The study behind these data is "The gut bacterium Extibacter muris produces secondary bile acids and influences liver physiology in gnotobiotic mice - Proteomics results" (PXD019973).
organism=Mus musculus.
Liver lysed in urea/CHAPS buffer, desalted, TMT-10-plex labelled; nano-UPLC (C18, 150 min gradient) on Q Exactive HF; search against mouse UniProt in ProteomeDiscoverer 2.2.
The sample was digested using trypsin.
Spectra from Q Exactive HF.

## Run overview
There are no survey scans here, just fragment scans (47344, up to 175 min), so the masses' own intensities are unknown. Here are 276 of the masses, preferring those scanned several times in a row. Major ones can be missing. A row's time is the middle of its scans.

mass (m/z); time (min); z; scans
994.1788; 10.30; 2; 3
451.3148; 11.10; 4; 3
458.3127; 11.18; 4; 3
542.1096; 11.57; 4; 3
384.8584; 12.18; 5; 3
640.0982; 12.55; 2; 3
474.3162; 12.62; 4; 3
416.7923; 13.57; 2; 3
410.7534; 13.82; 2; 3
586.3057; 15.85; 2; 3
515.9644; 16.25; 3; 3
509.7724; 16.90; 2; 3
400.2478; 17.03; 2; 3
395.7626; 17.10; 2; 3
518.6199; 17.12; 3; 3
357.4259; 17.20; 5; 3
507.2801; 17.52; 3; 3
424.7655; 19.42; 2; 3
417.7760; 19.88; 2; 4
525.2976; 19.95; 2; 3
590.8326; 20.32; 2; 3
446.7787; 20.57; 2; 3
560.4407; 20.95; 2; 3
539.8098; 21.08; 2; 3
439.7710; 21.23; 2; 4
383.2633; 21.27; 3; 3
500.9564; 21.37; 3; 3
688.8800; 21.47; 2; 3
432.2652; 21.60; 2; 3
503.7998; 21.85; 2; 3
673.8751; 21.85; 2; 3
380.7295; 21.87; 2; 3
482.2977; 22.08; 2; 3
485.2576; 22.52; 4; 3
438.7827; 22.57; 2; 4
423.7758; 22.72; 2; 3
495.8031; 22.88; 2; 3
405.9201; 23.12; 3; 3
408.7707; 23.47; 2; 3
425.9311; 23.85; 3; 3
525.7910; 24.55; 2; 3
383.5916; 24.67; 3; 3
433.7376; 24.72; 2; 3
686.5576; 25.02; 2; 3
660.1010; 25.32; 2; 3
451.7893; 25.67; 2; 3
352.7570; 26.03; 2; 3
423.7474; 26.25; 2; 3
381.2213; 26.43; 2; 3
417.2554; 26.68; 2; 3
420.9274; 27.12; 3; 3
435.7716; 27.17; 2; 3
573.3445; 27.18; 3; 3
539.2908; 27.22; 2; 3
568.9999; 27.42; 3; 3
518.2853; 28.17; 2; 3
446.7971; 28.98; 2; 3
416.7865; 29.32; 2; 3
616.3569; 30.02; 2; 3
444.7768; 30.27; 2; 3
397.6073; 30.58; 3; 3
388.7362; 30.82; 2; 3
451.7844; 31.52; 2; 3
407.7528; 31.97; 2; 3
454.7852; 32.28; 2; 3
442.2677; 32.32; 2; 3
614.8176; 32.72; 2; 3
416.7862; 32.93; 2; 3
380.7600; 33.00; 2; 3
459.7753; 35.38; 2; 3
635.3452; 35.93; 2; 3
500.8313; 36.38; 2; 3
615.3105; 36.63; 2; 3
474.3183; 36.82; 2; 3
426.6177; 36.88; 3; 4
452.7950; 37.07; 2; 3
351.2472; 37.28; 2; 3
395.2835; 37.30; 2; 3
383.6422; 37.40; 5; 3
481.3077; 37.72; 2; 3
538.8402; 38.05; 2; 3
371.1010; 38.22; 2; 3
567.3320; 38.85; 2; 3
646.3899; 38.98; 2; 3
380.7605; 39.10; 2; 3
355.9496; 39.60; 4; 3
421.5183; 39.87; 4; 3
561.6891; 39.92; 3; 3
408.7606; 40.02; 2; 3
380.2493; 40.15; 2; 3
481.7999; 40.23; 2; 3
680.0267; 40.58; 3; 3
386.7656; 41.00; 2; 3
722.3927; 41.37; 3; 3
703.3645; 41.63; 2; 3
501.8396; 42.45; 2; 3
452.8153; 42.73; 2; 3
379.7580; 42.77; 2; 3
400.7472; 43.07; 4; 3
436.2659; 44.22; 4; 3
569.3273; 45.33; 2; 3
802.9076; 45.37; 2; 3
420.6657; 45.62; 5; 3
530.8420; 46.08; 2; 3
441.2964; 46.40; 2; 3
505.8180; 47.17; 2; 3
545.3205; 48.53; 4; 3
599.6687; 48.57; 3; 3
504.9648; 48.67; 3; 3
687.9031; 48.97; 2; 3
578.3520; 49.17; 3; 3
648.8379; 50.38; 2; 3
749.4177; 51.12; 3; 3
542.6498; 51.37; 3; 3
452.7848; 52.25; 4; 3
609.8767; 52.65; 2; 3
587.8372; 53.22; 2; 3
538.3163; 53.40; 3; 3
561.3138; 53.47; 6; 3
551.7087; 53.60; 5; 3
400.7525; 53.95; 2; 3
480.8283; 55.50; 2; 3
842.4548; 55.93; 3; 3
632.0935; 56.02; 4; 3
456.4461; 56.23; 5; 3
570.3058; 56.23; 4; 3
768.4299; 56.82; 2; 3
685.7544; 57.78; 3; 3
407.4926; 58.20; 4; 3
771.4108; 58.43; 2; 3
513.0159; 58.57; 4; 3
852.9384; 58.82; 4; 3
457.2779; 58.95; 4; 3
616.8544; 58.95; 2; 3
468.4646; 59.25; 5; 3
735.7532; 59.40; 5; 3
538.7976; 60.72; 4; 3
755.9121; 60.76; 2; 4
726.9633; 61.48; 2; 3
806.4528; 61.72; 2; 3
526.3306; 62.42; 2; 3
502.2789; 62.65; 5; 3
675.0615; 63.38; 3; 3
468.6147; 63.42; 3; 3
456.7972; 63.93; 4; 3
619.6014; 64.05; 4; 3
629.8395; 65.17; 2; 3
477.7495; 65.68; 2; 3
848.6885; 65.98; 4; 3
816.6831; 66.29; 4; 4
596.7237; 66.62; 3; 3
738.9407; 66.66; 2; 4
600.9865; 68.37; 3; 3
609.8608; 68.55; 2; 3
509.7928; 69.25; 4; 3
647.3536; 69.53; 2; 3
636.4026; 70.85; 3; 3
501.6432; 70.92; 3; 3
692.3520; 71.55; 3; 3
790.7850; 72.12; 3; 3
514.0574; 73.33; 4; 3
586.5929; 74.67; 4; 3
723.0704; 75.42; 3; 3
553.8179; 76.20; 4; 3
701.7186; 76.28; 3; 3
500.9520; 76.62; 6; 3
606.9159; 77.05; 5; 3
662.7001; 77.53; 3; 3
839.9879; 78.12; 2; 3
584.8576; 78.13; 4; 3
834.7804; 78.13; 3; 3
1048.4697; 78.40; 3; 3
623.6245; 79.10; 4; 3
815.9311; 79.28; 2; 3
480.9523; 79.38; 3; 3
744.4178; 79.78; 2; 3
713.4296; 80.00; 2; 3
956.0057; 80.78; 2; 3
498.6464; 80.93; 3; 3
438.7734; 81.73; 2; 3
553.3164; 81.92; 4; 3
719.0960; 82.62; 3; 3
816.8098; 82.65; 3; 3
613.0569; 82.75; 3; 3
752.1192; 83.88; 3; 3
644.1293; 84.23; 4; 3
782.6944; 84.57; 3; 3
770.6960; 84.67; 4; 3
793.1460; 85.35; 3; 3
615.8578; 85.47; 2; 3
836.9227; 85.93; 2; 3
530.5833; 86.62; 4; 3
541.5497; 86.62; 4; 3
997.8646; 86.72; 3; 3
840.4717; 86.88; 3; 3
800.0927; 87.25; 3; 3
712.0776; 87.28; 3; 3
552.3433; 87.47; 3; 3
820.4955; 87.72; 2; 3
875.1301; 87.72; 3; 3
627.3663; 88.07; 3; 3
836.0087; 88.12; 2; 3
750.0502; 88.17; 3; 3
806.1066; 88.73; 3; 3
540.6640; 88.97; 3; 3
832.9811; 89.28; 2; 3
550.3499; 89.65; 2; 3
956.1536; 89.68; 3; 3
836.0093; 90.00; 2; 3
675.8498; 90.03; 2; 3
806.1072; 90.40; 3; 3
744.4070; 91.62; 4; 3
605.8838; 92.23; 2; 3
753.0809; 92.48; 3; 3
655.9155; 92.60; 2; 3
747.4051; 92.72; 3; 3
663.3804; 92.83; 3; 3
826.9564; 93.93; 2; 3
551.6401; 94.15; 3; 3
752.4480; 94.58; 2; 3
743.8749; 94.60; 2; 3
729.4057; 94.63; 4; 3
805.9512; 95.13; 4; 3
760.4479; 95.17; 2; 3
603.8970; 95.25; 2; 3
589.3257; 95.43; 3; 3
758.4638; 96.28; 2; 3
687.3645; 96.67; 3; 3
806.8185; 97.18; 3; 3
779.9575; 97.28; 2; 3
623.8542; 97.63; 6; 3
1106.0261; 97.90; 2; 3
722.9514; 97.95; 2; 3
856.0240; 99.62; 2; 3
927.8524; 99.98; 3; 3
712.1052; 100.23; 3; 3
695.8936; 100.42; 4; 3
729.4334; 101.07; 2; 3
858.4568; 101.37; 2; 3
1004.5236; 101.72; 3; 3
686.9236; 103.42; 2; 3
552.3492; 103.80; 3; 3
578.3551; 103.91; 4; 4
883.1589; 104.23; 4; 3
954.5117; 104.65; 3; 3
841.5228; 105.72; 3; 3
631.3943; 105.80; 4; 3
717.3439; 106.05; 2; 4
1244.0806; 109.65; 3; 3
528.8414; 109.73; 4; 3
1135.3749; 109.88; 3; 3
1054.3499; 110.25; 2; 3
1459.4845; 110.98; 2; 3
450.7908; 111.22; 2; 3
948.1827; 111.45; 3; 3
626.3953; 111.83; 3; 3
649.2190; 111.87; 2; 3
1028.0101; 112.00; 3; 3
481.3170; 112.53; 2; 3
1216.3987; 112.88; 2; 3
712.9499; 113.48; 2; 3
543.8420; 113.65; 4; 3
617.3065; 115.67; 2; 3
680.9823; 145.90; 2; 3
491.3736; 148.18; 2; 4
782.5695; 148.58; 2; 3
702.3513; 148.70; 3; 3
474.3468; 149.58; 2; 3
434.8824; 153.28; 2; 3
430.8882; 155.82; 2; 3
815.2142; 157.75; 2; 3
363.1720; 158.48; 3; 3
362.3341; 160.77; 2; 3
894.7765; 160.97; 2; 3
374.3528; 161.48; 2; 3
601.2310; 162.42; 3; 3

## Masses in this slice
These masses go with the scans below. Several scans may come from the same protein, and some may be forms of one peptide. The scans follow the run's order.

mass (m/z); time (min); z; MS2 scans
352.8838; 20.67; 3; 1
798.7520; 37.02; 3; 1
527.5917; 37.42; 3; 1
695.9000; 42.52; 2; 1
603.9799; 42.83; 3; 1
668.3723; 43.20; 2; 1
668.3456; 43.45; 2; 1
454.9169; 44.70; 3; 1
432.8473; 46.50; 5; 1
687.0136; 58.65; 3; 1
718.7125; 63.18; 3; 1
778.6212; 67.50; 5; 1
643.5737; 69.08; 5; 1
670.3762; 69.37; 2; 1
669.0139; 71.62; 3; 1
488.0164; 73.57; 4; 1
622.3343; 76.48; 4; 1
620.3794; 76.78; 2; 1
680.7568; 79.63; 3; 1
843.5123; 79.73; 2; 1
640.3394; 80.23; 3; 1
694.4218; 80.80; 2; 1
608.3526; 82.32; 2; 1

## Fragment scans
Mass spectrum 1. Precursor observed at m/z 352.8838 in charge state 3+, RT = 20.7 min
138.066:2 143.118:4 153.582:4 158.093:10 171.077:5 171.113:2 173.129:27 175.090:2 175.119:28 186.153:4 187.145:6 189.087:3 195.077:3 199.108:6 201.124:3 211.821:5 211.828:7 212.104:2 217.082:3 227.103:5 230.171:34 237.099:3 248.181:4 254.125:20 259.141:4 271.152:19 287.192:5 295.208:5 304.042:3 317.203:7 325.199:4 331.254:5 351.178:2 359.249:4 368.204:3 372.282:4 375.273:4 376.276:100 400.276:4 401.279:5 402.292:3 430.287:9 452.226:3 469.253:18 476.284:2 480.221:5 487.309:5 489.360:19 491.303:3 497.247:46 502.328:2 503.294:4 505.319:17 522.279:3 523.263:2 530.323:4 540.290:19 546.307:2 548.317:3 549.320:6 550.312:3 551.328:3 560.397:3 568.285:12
Rank 1: NRPEALK(tmt) (98%)
Source protein: Methionine-R-sulfoxide reductase B1 (Msrb1, Q9JLC3)
Annotation: 199.108: PE-CO internal | 227.103: PE internal | 230.171: whole tag | 254.125: b2-NH3 | 271.152: b2 | 351.178: b3-NH3 | 359.249: y1-NH3 | 368.204: b3 | 376.276: y1 | 469.253: a4 | 480.221: b4-NH3 | 489.360: y2 | 497.247: b4 | 540.290: a5 | 560.397: y3 | 568.285: b5

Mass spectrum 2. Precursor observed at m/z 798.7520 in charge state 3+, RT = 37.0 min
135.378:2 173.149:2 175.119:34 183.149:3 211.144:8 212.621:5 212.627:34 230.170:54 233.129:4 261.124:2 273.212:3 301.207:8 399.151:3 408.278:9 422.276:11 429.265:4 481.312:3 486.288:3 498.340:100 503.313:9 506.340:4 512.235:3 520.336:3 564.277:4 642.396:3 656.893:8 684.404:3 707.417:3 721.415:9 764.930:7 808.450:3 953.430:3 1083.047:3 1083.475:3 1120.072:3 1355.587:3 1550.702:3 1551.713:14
Rank 1: (tmt)-AQGK(tmt)PVSGQ(deam)ESSQSPYER (75%); or (tmt)-AQGK(tmt)PVSGQESSQSPYER isolated at M+1 (15%)
Either deamidation, or the instrument picked a heavier isotope.
Source protein: Protein transport protein Sec31A (Sec31a, Q3UPL0)
Annotation (top candidate): 175.119: y1 | 230.170: whole tag | 273.212: a1 | 301.207: b1 | 422.276: b4²⁺ | 429.265: b2 | 486.288: b3 | 520.336: b6²⁺ | 564.277: y4 | 656.893: b9²⁺ | 721.415: b10²⁺ | 764.930: b11²⁺ | 808.450: b12²⁺ | 953.430: y8 | 1355.587: y12 | 1551.713: y14

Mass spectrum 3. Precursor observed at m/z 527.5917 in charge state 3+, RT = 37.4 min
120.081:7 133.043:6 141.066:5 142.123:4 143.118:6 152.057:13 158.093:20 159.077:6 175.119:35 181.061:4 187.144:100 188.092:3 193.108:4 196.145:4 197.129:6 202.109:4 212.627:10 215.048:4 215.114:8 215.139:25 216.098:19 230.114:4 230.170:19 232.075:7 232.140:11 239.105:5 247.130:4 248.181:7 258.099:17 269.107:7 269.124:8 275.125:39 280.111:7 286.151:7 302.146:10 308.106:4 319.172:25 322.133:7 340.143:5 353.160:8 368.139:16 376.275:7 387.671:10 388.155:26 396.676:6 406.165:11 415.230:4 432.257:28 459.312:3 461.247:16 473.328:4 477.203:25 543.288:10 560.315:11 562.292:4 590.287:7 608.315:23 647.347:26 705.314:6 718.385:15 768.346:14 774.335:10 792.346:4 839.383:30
Rank 1: HHMALDSAASQLSGR (99%)
Source protein: Receptor expression-enhancing protein 6 (Reep6, Q9JM62)
Annotation: 141.066: SA-H2O internal | 158.093: y1-NH3 | 159.077: SA internal | 175.119: y1 | 215.114: y2-NH3 | 216.098: SQ internal | 230.114: SAA internal | 232.140: y2 | 239.105: b4²⁺ | 247.130: a2 | 269.107: HM internal | 275.125: b2 | 302.146: y3-NH3 | 319.172: y3 | 340.143: HMA internal | 353.160: b6²⁺ | 387.671: b7-H2O²⁺ | 388.155: b3-H2O | 396.676: b7²⁺ | 406.165: b3 | 415.230: y4-NH3 | 432.257: y4 | 477.203: b4 | 543.288: y5-NH3 | 560.315: y5 | 562.292: a5 | 590.287: b5 | 647.347: y6 | 705.314: b6 | 718.385: y7 | 774.335: b7-H2O | 792.346: b7

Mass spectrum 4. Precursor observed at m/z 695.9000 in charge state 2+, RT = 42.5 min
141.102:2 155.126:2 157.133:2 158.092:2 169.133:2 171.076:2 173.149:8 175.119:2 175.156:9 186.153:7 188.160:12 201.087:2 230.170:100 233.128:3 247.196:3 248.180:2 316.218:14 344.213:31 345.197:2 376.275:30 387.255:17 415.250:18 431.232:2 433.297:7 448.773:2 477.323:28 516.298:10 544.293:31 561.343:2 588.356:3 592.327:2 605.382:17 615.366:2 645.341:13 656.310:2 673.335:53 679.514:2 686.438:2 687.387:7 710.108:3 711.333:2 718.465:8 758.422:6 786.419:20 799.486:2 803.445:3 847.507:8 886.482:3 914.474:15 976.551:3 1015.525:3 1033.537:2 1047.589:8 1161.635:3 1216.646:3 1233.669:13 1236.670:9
Rank 1: (tmt)-NAEELQTK(tmt) (99%)
Source protein: Apolipoprotein A-IV (Apoa4, P06728)
Annotation: 201.087: AE internal | 230.170: whole tag | 316.218: a1 | 344.213: b1 | 376.275: y1 | 387.255: a2 | 415.250: b2 | 477.323: y2 | 516.298: a3 | 544.293: b3 | 588.356: y3-NH3 | 605.382: y3 | 645.341: a4 | 656.310: b4-NH3 | 673.335: b4 | 687.387: parent-NH3²⁺ | 718.465: y4 | 758.422: a5 | 786.419: b5 | 847.507: y5 | 886.482: a6 | 914.474: b6 | 976.551: y6 | 1015.525: b7 | 1047.589: y7

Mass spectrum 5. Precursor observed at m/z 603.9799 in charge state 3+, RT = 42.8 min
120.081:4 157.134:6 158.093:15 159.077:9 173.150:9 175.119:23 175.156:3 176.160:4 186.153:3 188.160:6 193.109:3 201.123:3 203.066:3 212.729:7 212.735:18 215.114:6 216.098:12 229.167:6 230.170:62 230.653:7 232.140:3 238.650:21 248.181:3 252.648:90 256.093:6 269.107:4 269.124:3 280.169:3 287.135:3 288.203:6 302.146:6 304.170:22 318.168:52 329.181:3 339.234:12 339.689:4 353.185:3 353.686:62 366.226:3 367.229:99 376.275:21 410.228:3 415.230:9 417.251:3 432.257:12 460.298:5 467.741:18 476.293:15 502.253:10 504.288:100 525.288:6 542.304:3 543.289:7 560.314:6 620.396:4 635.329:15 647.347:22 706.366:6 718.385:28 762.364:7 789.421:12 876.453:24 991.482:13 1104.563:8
Relative to scan 3, the neutral mass is about 229.16 Da heavier. The peaks in common include that scan's y1, y2, y4, y5, y6 and y7. Moved by the same mass, divided by the ion's charge: scan 3's b2 to 504.288, b3 to 635.329, b4 to 706.366, b4²⁺ to 353.686, b6²⁺ to 467.741.
Rank 1: (tmt)-HHMALDSAASQLSGR (99%)
Source protein: Receptor expression-enhancing protein 6 (Reep6, Q9JM62)
Annotation: 158.093: y1-NH3 | 159.077: SA internal | 175.119: y1 | 201.123: LS internal | 203.066: DS internal | 215.114: y2-NH3 | 216.098: SQ internal | 230.170: whole tag | 232.140: y2 | 252.648: b2²⁺ | 269.107: HM internal | 269.124: ASQ-H2O internal | 287.135: ASQ internal | 302.146: y3-NH3 | 318.168: b3²⁺ | 329.181: SQL internal | 339.234: a1 | 353.686: b4²⁺ | 367.229: b1 | 410.228: b5²⁺ | 415.230: y4-NH3 | 432.257: y4 | 467.741: b6²⁺ | 476.293: a2 | 502.253: b7-H2O²⁺ | 504.288: b2 | 542.304: y5-H2O | 543.289: y5-NH3 | 560.314: y5 | 635.329: b3 | 647.347: y6 | 706.366: b4 | 718.385: y7 | 789.421: y8 | 876.453: y9 | 991.482: y10 | 1104.563: y11

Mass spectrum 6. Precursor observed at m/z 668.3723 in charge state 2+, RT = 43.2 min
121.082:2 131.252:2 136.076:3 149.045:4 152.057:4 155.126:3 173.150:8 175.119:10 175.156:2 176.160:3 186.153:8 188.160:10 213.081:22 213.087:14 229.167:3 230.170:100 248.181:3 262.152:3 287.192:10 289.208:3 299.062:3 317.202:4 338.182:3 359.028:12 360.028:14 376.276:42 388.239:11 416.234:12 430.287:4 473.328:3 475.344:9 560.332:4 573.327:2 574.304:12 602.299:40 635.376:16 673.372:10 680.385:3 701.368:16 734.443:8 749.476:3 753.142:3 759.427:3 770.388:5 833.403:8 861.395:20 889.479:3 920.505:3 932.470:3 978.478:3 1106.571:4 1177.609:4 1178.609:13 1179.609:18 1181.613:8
Rank 1: (tmt)-GEGEVC(cam)VK(tmt) (99%)
Source protein: Long-chain-fatty-acid--CoA ligase 1 (Acsl1, P41216)
Annotation: 230.170: whole tag | 287.192: b1 | 376.276: y1 | 388.239: a2 | 416.234: b2 | 475.344: y2 | 574.304: a4 | 602.299: b4 | 635.376: y3 | 673.372: a5 | 701.368: b5 | 734.443: y4 | 833.403: a6 | 861.395: b6 | 920.505: y6

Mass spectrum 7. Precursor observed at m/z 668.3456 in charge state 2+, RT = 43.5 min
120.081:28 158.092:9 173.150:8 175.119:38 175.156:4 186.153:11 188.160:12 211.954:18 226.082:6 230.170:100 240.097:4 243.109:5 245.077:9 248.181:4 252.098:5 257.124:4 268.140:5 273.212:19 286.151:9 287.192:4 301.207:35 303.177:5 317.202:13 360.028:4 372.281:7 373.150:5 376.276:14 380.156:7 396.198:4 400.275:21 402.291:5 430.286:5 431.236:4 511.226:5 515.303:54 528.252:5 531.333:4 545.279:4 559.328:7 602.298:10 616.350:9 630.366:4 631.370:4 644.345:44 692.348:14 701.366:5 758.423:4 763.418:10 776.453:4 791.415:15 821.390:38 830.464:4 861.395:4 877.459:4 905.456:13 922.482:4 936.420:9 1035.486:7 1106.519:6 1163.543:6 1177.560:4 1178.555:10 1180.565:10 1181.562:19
Rank 1: (tmt)-AVDEFNQQR (99%)
Source protein: Aldehyde oxidase 3 (Aox3, G3X982)
Annotation: 120.081: immonium F | 158.092: y1-NH3 | 175.119: y1 | 230.170: whole tag | 243.109: NQ internal | 245.077: DE internal | 257.124: QQ internal | 273.212: a1 | 286.151: y2-NH3 | 301.207: b1 | 303.177: y2 | 372.281: a2 | 400.275: b2 | 431.236: y3 | 515.303: b3 | 528.252: y4-NH3 | 545.279: y4 | 616.350: a4 | 644.345: b4 | 692.348: y5 | 763.418: a5 | 791.415: b5 | 821.390: y6 | 877.459: a6 | 905.456: b6 | 936.420: y7 | 1035.486: y8

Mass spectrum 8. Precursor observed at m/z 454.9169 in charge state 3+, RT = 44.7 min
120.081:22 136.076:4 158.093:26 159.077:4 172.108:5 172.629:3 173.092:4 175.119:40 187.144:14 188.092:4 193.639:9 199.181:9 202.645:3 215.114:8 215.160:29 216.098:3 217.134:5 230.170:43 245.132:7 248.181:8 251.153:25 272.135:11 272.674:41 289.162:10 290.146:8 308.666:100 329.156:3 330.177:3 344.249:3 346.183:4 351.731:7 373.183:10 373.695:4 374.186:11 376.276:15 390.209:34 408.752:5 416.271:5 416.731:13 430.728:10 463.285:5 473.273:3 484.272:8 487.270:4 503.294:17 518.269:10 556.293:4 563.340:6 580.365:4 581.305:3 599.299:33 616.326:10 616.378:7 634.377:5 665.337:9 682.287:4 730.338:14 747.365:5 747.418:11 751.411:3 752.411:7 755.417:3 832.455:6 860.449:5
Rank 1: (tmt)-RDDMLITGGR (99%)
Source protein: Aldehyde oxidase 3 (Aox3, G3X982)
Annotation: 158.093: y1-NH3 | 159.077: TG internal | 175.119: y1 | 193.639: b1²⁺ | 215.114: y2-NH3 | 216.098: TGG internal | 230.170: whole tag | 245.132: ML internal | 251.153: b2²⁺ | 272.135: y3-NH3 | 289.162: y3 | 308.666: b3²⁺ | 373.183: y4-NH3 | 374.186: b4²⁺ | 390.209: y4 | 430.728: b5²⁺ | 484.272: b2-NH3 | 487.270: b6²⁺ | 503.294: y5 | 599.299: b3-NH3 | 616.326: b3 | 616.378: y6 | 730.338: b4-NH3 | 747.365: b4 | 747.418: y7 | 832.455: a5 | 860.449: b5

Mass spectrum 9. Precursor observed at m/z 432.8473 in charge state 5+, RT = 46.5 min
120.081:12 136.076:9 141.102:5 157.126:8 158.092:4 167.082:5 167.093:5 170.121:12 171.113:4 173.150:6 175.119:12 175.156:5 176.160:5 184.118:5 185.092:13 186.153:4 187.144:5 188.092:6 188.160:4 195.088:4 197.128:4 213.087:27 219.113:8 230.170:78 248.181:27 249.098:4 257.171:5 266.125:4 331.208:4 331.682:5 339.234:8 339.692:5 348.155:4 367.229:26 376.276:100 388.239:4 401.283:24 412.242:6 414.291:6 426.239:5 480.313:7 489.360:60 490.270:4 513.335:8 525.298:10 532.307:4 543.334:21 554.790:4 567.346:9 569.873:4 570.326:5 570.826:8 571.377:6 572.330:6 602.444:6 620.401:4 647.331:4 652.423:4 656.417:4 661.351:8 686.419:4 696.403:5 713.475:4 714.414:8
Rank 1: (tmt)-HISFHQEQGHQLLK(tmt) (99%)
Source protein: Thiopurine S-methyltransferase (Tpmt, O55060)
Annotation: 120.081: immonium F | 184.118: b1²⁺ | 230.170: whole tag | 339.234: a1 | 367.229: b1 | 376.276: y1 | 426.239: b5²⁺ | 480.313: b2 | 489.360: y2 | 490.270: b6²⁺ | 554.790: b7²⁺ | 567.346: b3 | 602.444: y3 | 647.331: b9²⁺ | 686.419: a4 | 696.403: b4-H2O | 713.475: y4-NH3 | 714.414: b4

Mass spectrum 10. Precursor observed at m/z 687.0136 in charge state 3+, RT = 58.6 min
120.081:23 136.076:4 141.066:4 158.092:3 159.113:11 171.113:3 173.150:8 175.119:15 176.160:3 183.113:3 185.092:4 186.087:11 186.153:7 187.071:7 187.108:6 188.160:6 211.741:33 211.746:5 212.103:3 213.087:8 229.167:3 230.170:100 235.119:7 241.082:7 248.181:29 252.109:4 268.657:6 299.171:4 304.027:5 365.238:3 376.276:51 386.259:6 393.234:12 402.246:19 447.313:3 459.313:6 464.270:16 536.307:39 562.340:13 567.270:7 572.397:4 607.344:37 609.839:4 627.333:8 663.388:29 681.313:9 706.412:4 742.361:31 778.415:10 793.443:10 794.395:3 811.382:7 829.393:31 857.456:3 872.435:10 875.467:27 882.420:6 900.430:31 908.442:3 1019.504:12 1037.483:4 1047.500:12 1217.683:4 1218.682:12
Rank 1: (tmt)-YAYDSAFHPDTGEK(tmt) (99%)
Source protein: Sideroflexin-1 (Sfxn1, Q99JR1)
Annotation: 120.081: immonium F | 136.076: immonium Y | 230.170: whole tag | 365.238: a1 | 376.276: y1 | 393.234: b1 | 464.270: b2 | 562.340: y3 | 627.333: b3 | 663.388: y4 | 742.361: b4 | 778.415: y5 | 811.382: b5-H2O | 829.393: b5 | 857.456: y6-H2O | 872.435: a6 | 875.467: y6 | 882.420: b6-H2O | 900.430: b6 | 1019.504: a7 | 1047.500: b7

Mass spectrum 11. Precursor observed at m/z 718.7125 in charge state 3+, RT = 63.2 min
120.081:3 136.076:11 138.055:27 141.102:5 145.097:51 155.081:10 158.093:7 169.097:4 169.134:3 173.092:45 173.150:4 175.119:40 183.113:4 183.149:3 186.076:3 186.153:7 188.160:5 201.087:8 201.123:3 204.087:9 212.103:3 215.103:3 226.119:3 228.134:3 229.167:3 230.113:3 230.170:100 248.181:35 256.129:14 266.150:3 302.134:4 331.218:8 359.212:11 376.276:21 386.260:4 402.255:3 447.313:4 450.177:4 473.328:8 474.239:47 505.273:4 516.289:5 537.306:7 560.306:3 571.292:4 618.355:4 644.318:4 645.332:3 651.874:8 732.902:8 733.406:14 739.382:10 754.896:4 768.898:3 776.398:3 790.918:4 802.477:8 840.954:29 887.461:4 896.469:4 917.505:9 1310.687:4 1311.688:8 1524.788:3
Rank 1: (tmt)-EDPPAVAGDRDALLAATSR (90%)
Source protein: La ribonucleoprotein 1B (Larp1b, F6U5V1)
Annotation: 158.093: y1-NH3 | 175.119: y1 | 228.134: VAG internal | 230.170: whole tag | 266.150: PPA internal | 331.218: a1 | 359.212: b1 | 474.239: b2 | 505.273: y5 | 537.306: y10²⁺ | 571.292: b3 | 618.355: y6 | 739.382: b5 | 768.898: b13²⁺ | 802.477: y8 | 840.954: y17²⁺ | 896.469: b16²⁺ | 917.505: y9

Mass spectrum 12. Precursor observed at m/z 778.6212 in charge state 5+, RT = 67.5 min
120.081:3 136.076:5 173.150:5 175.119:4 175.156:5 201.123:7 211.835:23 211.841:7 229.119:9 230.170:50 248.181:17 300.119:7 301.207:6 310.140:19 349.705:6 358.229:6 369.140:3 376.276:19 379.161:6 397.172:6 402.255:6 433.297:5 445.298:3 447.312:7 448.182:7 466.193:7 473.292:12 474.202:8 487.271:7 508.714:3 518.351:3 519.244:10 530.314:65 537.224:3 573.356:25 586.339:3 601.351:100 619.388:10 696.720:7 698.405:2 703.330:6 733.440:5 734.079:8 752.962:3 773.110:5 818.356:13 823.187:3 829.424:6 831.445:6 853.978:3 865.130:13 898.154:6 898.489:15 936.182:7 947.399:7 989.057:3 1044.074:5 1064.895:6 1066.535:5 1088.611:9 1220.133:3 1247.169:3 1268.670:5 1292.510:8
Rank 1: (tmt)-ATAGAPPDSSLVTYELHSRPEQDK(tmt)FSQAAK(tmt) (99%)
Source protein: Dynactin subunit 2 (Dctn2, Q99KJ8)
Annotation: 120.081: immonium F | 136.076: immonium Y | 201.123: SL internal | 230.170: whole tag | 300.119: PDS internal | 301.207: b1 | 310.140: PPD internal | 376.276: y1 | 397.172: PPDS internal | 402.255: b2 | 445.298: a3 | 447.312: y2 | 473.292: b3 | 518.351: y3 | 530.314: b4 | 573.356: a5 | 601.351: b5 | 619.388: y7²⁺ | 698.405: b6 | 733.440: y5 | 734.079: y15³⁺ | 831.445: y17³⁺ | 853.978: y11²⁺ | 865.130: y18³⁺ | 898.154: y19³⁺ | 898.489: y19³⁺ 13C | 1044.074: y14²⁺ | 1066.535: b10-H2O

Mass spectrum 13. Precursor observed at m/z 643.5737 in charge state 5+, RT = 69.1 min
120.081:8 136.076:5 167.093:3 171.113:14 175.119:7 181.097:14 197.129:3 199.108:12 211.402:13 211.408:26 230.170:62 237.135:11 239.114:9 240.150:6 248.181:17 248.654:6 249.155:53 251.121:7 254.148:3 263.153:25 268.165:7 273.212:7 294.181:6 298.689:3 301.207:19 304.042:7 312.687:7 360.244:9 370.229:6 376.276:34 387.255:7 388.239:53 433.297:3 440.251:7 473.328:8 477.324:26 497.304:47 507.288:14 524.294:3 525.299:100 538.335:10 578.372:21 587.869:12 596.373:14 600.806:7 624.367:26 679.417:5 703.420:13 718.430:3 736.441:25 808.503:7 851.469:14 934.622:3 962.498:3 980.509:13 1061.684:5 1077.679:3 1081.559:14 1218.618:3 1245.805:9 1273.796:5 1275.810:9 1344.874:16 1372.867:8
Rank 1: (tmt)-ASHVPTLQVLRPGLVVVHTEDGTTTK(tmt) (99%)
Source protein: ATP synthase F(1) complex subunit delta, mitochondrial (Atp5f1d, Q9D3D9)
Annotation: 171.113: GL internal | 181.097: PT-H2O internal | 197.129: VP internal | 199.108: PT internal | 230.170: whole tag | 237.135: HV internal | 239.114: HT internal | 254.148: b3-H2O²⁺ | 263.153: b3²⁺ | 268.165: PGL internal | 273.212: a1 | 301.207: b1 | 312.687: b4²⁺ | 360.244: a2 | 370.229: b2-H2O | 376.276: y1 | 388.239: b2 | 440.251: PTLQ internal | 477.324: y2 | 497.304: a3 | 507.288: b3-H2O | 525.299: b3 | 578.372: y3 | 596.373: a4 | 600.806: y9-H2O²⁺ | 624.367: b4 | 679.417: y4 | 718.430: y5-H2O | 736.441: y5 | 851.469: y6 | 962.498: y7-H2O | 980.509: y7 | 1081.559: y8 | 1218.618: y9

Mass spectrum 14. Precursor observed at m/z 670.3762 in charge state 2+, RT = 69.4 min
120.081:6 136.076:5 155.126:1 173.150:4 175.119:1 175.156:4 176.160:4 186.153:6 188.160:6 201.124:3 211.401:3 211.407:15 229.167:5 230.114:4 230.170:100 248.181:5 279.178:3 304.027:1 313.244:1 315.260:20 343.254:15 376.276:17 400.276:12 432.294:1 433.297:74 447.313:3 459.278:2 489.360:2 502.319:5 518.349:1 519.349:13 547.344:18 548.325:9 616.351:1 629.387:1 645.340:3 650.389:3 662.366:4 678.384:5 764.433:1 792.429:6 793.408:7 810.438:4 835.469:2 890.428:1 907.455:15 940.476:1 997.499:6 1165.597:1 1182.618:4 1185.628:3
Rank 1: (tmt)-IGFMNN(deam)GK(tmt) (99%)
Source protein: Aldehyde oxidase 3 (Aox3, G3X982)
Annotation: 120.081: immonium F | 230.170: whole tag | 315.260: a1 | 343.254: b1 | 376.276: y1 | 400.276: b2 | 433.297: y2 | 519.349: a3 | 547.344: b3 | 548.325: y3 | 645.340: y4-NH3 | 650.389: a4 | 662.366: y4 | 678.384: b4 | 764.433: a5 | 792.429: b5 | 793.408: y5 | 890.428: b6-NH3 | 907.455: b6 | 940.476: y6 | 997.499: y7

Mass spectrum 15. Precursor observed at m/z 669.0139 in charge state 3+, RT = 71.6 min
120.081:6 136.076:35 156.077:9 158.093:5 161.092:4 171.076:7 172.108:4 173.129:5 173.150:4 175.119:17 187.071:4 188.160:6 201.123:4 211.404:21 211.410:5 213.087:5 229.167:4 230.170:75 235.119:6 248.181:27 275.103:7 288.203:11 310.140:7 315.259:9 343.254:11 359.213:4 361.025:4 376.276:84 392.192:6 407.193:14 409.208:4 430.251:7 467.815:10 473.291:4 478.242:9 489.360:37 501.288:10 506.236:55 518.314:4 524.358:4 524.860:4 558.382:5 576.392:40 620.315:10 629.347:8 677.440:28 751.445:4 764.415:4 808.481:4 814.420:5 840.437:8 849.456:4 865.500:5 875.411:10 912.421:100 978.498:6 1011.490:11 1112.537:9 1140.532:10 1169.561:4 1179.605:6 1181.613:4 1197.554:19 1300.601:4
Rank 1: (ac)-SYGRPPPDVEGMTSLK(tmt) (99%)
Source protein: Serine/arginine-rich splicing factor 2 (Srsf2, Q62093)
Annotation: 136.076: immonium Y | 173.129: SL-CO internal | 187.071: EG internal | 201.123: SL internal | 213.087: PD internal | 230.170: whole tag | 275.103: b2-H2O | 310.140: PPD internal | 376.276: y1 | 407.193: PPPD internal | 409.208: PPDV internal | 478.242: a4 | 489.360: y2 | 506.236: b4 | 558.382: y3-H2O | 576.392: y3 | 677.440: y4 | 808.481: y5 | 865.500: y6 | 912.421: b8 | 1011.490: b9 | 1112.537: a10 | 1140.532: b10 | 1169.561: a11 | 1197.554: b11

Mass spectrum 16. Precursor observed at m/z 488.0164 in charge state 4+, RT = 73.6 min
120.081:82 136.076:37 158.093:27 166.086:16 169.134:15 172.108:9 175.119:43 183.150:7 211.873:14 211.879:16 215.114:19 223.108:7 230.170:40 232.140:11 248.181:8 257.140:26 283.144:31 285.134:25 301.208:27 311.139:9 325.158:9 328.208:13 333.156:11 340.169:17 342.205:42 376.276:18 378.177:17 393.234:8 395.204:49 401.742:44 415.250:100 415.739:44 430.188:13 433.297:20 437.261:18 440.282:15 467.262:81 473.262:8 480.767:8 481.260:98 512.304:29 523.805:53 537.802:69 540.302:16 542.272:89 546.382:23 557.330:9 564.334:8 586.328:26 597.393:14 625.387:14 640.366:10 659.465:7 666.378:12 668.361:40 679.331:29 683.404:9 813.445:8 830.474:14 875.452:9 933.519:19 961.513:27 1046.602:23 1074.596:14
Rank 1: (tmt)-ARPEFMLPVHFYGR (99%)
Source protein: Glycogen phosphorylase, liver form (Pygl, Q9ET01)
Annotation: 120.081: immonium F | 136.076: immonium Y | 158.093: y1-NH3 | 175.119: y1 | 215.114: y2-NH3 | 230.170: whole tag | 232.140: y2 | 257.140: HF-CO internal | 283.144: FY-CO internal | 285.134: HF internal | 301.208: b1 | 311.139: FY internal | 340.169: y5²⁺ | 342.205: b4²⁺ | 378.177: y3-NH3 | 395.204: y3 | 415.739: b5²⁺ | 440.282: b2-NH3 | 481.260: b6²⁺ | 537.802: b7²⁺ | 542.272: y4 | 586.328: b8²⁺ | 666.378: b4-NH3 | 679.331: y5 | 683.404: b4 | 813.445: b5-NH3 | 830.474: b5 | 875.452: y7 | 933.519: a6 | 961.513: b6 | 1046.602: a7 | 1074.596: b7

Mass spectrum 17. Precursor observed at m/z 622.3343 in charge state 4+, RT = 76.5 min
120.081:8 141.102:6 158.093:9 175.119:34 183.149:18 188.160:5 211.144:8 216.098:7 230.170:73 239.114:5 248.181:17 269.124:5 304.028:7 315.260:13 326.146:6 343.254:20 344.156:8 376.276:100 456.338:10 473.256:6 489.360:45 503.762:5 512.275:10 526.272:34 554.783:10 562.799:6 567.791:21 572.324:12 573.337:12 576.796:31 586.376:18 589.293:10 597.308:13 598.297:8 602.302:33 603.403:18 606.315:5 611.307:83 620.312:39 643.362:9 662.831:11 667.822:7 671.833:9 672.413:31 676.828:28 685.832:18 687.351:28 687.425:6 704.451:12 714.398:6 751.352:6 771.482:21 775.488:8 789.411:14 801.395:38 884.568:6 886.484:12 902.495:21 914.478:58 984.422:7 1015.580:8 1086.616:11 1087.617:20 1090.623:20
Rank 1: (tmt)-ENVDNLHTSMMPLATNLK(tmt) (99%)
Source protein: Apolipoprotein A-IV (Apoa4, P06728)
Annotation: 183.149: PL-CO internal | 211.144: PL internal | 216.098: TN internal | 230.170: whole tag | 239.114: HT internal | 326.146: HTS internal | 376.276: y1 | 473.256: b2 | 489.360: y2 | 526.272: b7²⁺ | 567.791: b8-H2O²⁺ | 572.324: b3 | 576.796: b8²⁺ | 586.376: y3-NH3 | 603.403: y3 | 611.307: b9-H2O²⁺ | 620.312: b9²⁺ | 676.828: b10-H2O²⁺ | 685.832: b10²⁺ | 687.351: b4 | 687.425: y4-NH3 | 704.451: y4 | 751.352: b11²⁺ | 775.488: y5 | 801.395: b5 | 886.484: a6 | 914.478: b6

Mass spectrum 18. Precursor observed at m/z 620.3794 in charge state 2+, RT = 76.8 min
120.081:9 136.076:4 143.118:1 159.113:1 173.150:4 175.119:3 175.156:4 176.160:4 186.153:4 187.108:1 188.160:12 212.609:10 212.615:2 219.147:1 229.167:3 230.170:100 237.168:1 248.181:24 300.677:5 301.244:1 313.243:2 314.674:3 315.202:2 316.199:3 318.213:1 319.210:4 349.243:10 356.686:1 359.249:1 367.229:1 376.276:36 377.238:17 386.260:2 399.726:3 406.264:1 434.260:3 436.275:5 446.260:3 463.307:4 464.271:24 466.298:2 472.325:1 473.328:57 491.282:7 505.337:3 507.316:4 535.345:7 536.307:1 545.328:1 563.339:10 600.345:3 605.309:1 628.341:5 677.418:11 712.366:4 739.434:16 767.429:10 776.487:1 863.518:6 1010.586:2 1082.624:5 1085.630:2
Rank 1: (tmt)-FSVGFPK(tmt) (95%)
Source protein: Aldehyde oxidase 3 (Aox3, G3X982)
Annotation: 120.081: immonium F | 159.113: SV-CO internal | 187.108: SV internal | 230.170: whole tag | 349.243: a1 | 359.249: y1-NH3 | 376.276: y1 | 377.238: b1 | 436.275: a2 | 446.260: b2-H2O | 464.271: b2 | 473.328: y2 | 535.345: a3 | 545.328: b3-H2O | 563.339: b3 | 677.418: y4 | 739.434: a5 | 767.429: b5 | 776.487: y5 | 863.518: y6

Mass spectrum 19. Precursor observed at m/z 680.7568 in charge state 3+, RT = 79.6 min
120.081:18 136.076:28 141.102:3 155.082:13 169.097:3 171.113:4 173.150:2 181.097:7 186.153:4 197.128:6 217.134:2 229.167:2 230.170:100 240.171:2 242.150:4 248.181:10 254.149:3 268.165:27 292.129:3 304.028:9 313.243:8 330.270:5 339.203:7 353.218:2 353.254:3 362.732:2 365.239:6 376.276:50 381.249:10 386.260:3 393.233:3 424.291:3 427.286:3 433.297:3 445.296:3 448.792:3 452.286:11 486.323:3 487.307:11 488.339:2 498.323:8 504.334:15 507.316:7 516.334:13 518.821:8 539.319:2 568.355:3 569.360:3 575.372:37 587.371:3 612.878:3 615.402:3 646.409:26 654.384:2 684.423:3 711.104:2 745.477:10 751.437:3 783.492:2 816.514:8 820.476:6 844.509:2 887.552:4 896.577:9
Rank 1: ASK(tmt)PGLLASVAAVAAQK(tmt) (99%)
Source protein: Aldehyde oxidase 3 (Aox3, G3X982)
Annotation: 230.170: whole tag | 242.150: VAA internal | 268.165: PGL internal | 376.276: y1 | 381.249: PGLL internal | 448.792: b7²⁺ | 452.286: PGLLA internal | 486.323: y2-H2O | 487.307: y2-NH3 | 488.339: a3 | 498.323: b3-H2O | 504.334: y2 | 516.334: b3 | 518.821: b9-H2O²⁺ | 539.319: PGLLAS internal | 568.355: b10-H2O²⁺ | 575.372: y3 | 612.878: b11²⁺ | 646.409: y4 | 745.477: y5 | 783.492: b6 | 816.514: y6 | 887.552: y7 | 896.577: b7

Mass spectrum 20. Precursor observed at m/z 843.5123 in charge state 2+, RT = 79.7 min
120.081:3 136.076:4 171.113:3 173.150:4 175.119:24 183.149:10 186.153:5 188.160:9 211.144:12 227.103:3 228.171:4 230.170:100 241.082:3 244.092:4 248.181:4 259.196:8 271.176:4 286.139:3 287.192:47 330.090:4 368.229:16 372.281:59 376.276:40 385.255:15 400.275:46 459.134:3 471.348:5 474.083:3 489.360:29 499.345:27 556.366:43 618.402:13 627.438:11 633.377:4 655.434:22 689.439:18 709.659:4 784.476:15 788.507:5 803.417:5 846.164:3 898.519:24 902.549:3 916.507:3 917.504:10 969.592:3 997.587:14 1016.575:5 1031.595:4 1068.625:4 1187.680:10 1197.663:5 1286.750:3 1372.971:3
Rank 1: (tmt)-GIVGVENVAELK(tmt) (99%)
Source protein: Glycogen phosphorylase, liver form (Pygl, Q9ET01)
Annotation: 171.113: VA internal | 230.170: whole tag | 244.092: EN internal | 259.196: a1 | 286.139: GVE internal | 287.192: b1 | 372.281: a2 | 376.276: y1 | 400.275: b2 | 471.348: a3 | 489.360: y2 | 499.345: b3 | 556.366: b4 | 618.402: y3 | 627.438: a5 | 655.434: b5 | 689.439: y4 | 784.476: b6 | 788.507: y5 | 898.519: b7 | 902.549: y6 | 969.592: a8 | 997.587: b8 | 1031.595: y7 | 1068.625: b9 | 1187.680: y9 | 1197.663: b10 | 1286.750: y10

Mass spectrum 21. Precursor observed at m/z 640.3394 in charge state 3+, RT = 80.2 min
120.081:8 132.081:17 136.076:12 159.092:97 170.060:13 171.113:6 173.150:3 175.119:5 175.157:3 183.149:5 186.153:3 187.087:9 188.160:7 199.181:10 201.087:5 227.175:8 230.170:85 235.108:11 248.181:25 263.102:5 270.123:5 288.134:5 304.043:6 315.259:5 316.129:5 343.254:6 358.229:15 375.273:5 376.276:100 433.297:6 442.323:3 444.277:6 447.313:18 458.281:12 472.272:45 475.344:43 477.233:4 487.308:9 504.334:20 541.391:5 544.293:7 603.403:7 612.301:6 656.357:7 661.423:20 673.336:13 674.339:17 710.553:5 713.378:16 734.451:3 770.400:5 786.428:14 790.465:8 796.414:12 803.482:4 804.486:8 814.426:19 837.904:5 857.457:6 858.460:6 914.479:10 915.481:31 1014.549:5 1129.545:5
Rank 1: (tmt)-QNPSGTWEEWVK(tmt) (99%)
Source protein: Aldehyde oxidase 3 (Aox3, G3X982)
Annotation: 159.092: immonium W | 230.170: whole tag | 270.123: TW-H2O internal | 288.134: TW internal | 316.129: WE internal | 358.229: b1 | 376.276: y1 | 444.277: a2 | 472.272: b2 | 475.344: y2 | 544.293: y6-H2O²⁺ | 656.357: b4 | 661.423: y3 | 713.378: b5 | 786.428: a6 | 790.465: y4 | 796.414: b6-H2O | 814.426: b6 | 1129.545: b8
Probably co-isolated: (tmt)-ANEELAGVVAEVQK(tmt)/3 at m/z 639.03, with 504.334: y2 | 603.403: y3 | 673.336: b4 | 803.482: y5 | 857.457: b6 | 914.479: b7

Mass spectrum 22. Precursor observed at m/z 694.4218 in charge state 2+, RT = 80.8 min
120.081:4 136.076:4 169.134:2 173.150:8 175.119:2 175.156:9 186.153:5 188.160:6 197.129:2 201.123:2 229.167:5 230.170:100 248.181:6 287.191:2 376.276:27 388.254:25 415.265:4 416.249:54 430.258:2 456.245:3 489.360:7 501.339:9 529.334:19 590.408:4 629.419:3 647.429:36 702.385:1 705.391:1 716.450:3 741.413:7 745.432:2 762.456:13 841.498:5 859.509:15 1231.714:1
Rank 1: (tmt)-WLPN(deam)GTLK(tmt) (99%)
Source protein: Long-chain-fatty-acid--CoA ligase 1 (Acsl1, P41216) (or a close relative)
Annotation: 230.170: whole tag | 376.276: y1 | 388.254: a1 | 416.249: b1 | 430.258: y6²⁺ | 489.360: y2 | 501.339: a2 | 529.334: b2 | 590.408: y3 | 629.419: y4-H2O | 647.429: y4 | 741.413: b4 | 745.432: y5-NH3 | 762.456: y5 | 841.498: y6-H2O | 859.509: y6

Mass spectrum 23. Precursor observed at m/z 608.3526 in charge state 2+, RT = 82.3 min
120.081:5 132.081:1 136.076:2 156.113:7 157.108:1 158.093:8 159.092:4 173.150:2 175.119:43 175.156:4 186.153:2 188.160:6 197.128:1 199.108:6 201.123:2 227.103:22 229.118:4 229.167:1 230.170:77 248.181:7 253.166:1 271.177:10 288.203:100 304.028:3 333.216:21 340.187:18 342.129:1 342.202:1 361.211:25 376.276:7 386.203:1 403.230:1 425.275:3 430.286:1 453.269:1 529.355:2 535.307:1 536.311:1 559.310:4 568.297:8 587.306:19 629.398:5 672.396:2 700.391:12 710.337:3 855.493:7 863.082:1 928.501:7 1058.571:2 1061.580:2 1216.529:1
Rank 1: (tmt)-MPELIDIR (99%)
Source protein: Long-chain-fatty-acid--CoA ligase 1 (Acsl1, P41216)
Annotation: 157.108: y1-H2O | 158.093: y1-NH3 | 175.119: y1 | 199.108: PE-CO internal | 201.123: ID-CO internal | 227.103: PE internal | 229.118: ID internal | 230.170: whole tag | 271.177: y2-NH3 | 288.203: y2 | 333.216: a1 | 340.187: PEL internal | 342.202: LID internal | 361.211: b1 | 386.203: y3-NH3 | 403.230: y3 | 453.269: PELI internal | 559.310: a3 | 568.297: PELID internal | 587.306: b3 | 629.398: y5 | 672.396: a4 | 700.391: b4 | 855.493: y7 | 928.501: b6

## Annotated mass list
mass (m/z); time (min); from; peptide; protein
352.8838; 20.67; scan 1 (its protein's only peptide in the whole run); NRPEALK(tmt); Msrb1 (rests on one peptide)
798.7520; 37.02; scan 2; (tmt)-AQGK(tmt)PVSGQ(deam)ESSQSPYER (uncertain); Sec31a
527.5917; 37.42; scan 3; HHMALDSAASQLSGR; Reep6
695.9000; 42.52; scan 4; (tmt)-NAEELQTK(tmt); Apoa4
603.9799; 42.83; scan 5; (tmt)-HHMALDSAASQLSGR; Reep6
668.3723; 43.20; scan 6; (tmt)-GEGEVC(cam)VK(tmt); Acsl1
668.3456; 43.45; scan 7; (tmt)-AVDEFNQQR; Aox3
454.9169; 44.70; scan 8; (tmt)-RDDMLITGGR; Aox3
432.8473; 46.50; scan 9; (tmt)-HISFHQEQGHQLLK(tmt); Tpmt
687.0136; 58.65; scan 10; (tmt)-YAYDSAFHPDTGEK(tmt); Sfxn1
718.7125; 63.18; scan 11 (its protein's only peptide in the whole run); (tmt)-EDPPAVAGDRDALLAATSR; Larp1b (rests on one peptide)
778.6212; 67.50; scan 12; (tmt)-ATAGAPPDSSLVTYELHSRPEQDK(tmt)FSQAAK(tmt); Dctn2
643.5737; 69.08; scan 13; (tmt)-ASHVPTLQVLRPGLVVVHTEDGTTTK(tmt); Atp5f1d
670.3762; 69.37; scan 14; (tmt)-IGFMNN(deam)GK(tmt); Aox3
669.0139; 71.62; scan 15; (ac)-SYGRPPPDVEGMTSLK(tmt); Srsf2
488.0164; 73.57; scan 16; (tmt)-ARPEFMLPVHFYGR; Pygl
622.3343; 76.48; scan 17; (tmt)-ENVDNLHTSMMPLATNLK(tmt); Apoa4
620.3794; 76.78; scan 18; (tmt)-FSVGFPK(tmt); Aox3
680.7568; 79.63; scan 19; ASK(tmt)PGLLASVAAVAAQK(tmt); Aox3
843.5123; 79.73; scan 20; (tmt)-GIVGVENVAELK(tmt); Pygl
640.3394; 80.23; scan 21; (tmt)-QNPSGTWEEWVK(tmt); Aox3
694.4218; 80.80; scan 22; (tmt)-WLPN(deam)GTLK(tmt); Acsl1 (or a close relative)
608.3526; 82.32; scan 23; (tmt)-MPELIDIR; Acsl1

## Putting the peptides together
- Scans 4 and 17: 2 peptides of Apolipoprotein A-IV (Apoa4, P06728). These scans cover residues 170-187 and 248-255 of its 395 residues.
- Scans 6, 22 and 23: 3 peptides of Long-chain-fatty-acid--CoA ligase 1 (Acsl1, P41216). These scans cover residues 12-19, 505-512 and 545-552 of its 699 residues. 1 of the peptides could also come from a close relative.
- Scans 7, 8, 14, 18, 19 and 21: 6 peptides of Aldehyde oxidase 3 (Aox3, G3X982). These scans cover residues 807-823, 835-844, 853-860, 988-996, 1010-1016 and 1112-1123 of its 1335 residues.
- Scans 16 and 20: 2 peptides of Glycogen phosphorylase, liver form (Pygl, Q9ET01). These scans cover residues 18-29 and 193-206 of its 850 residues.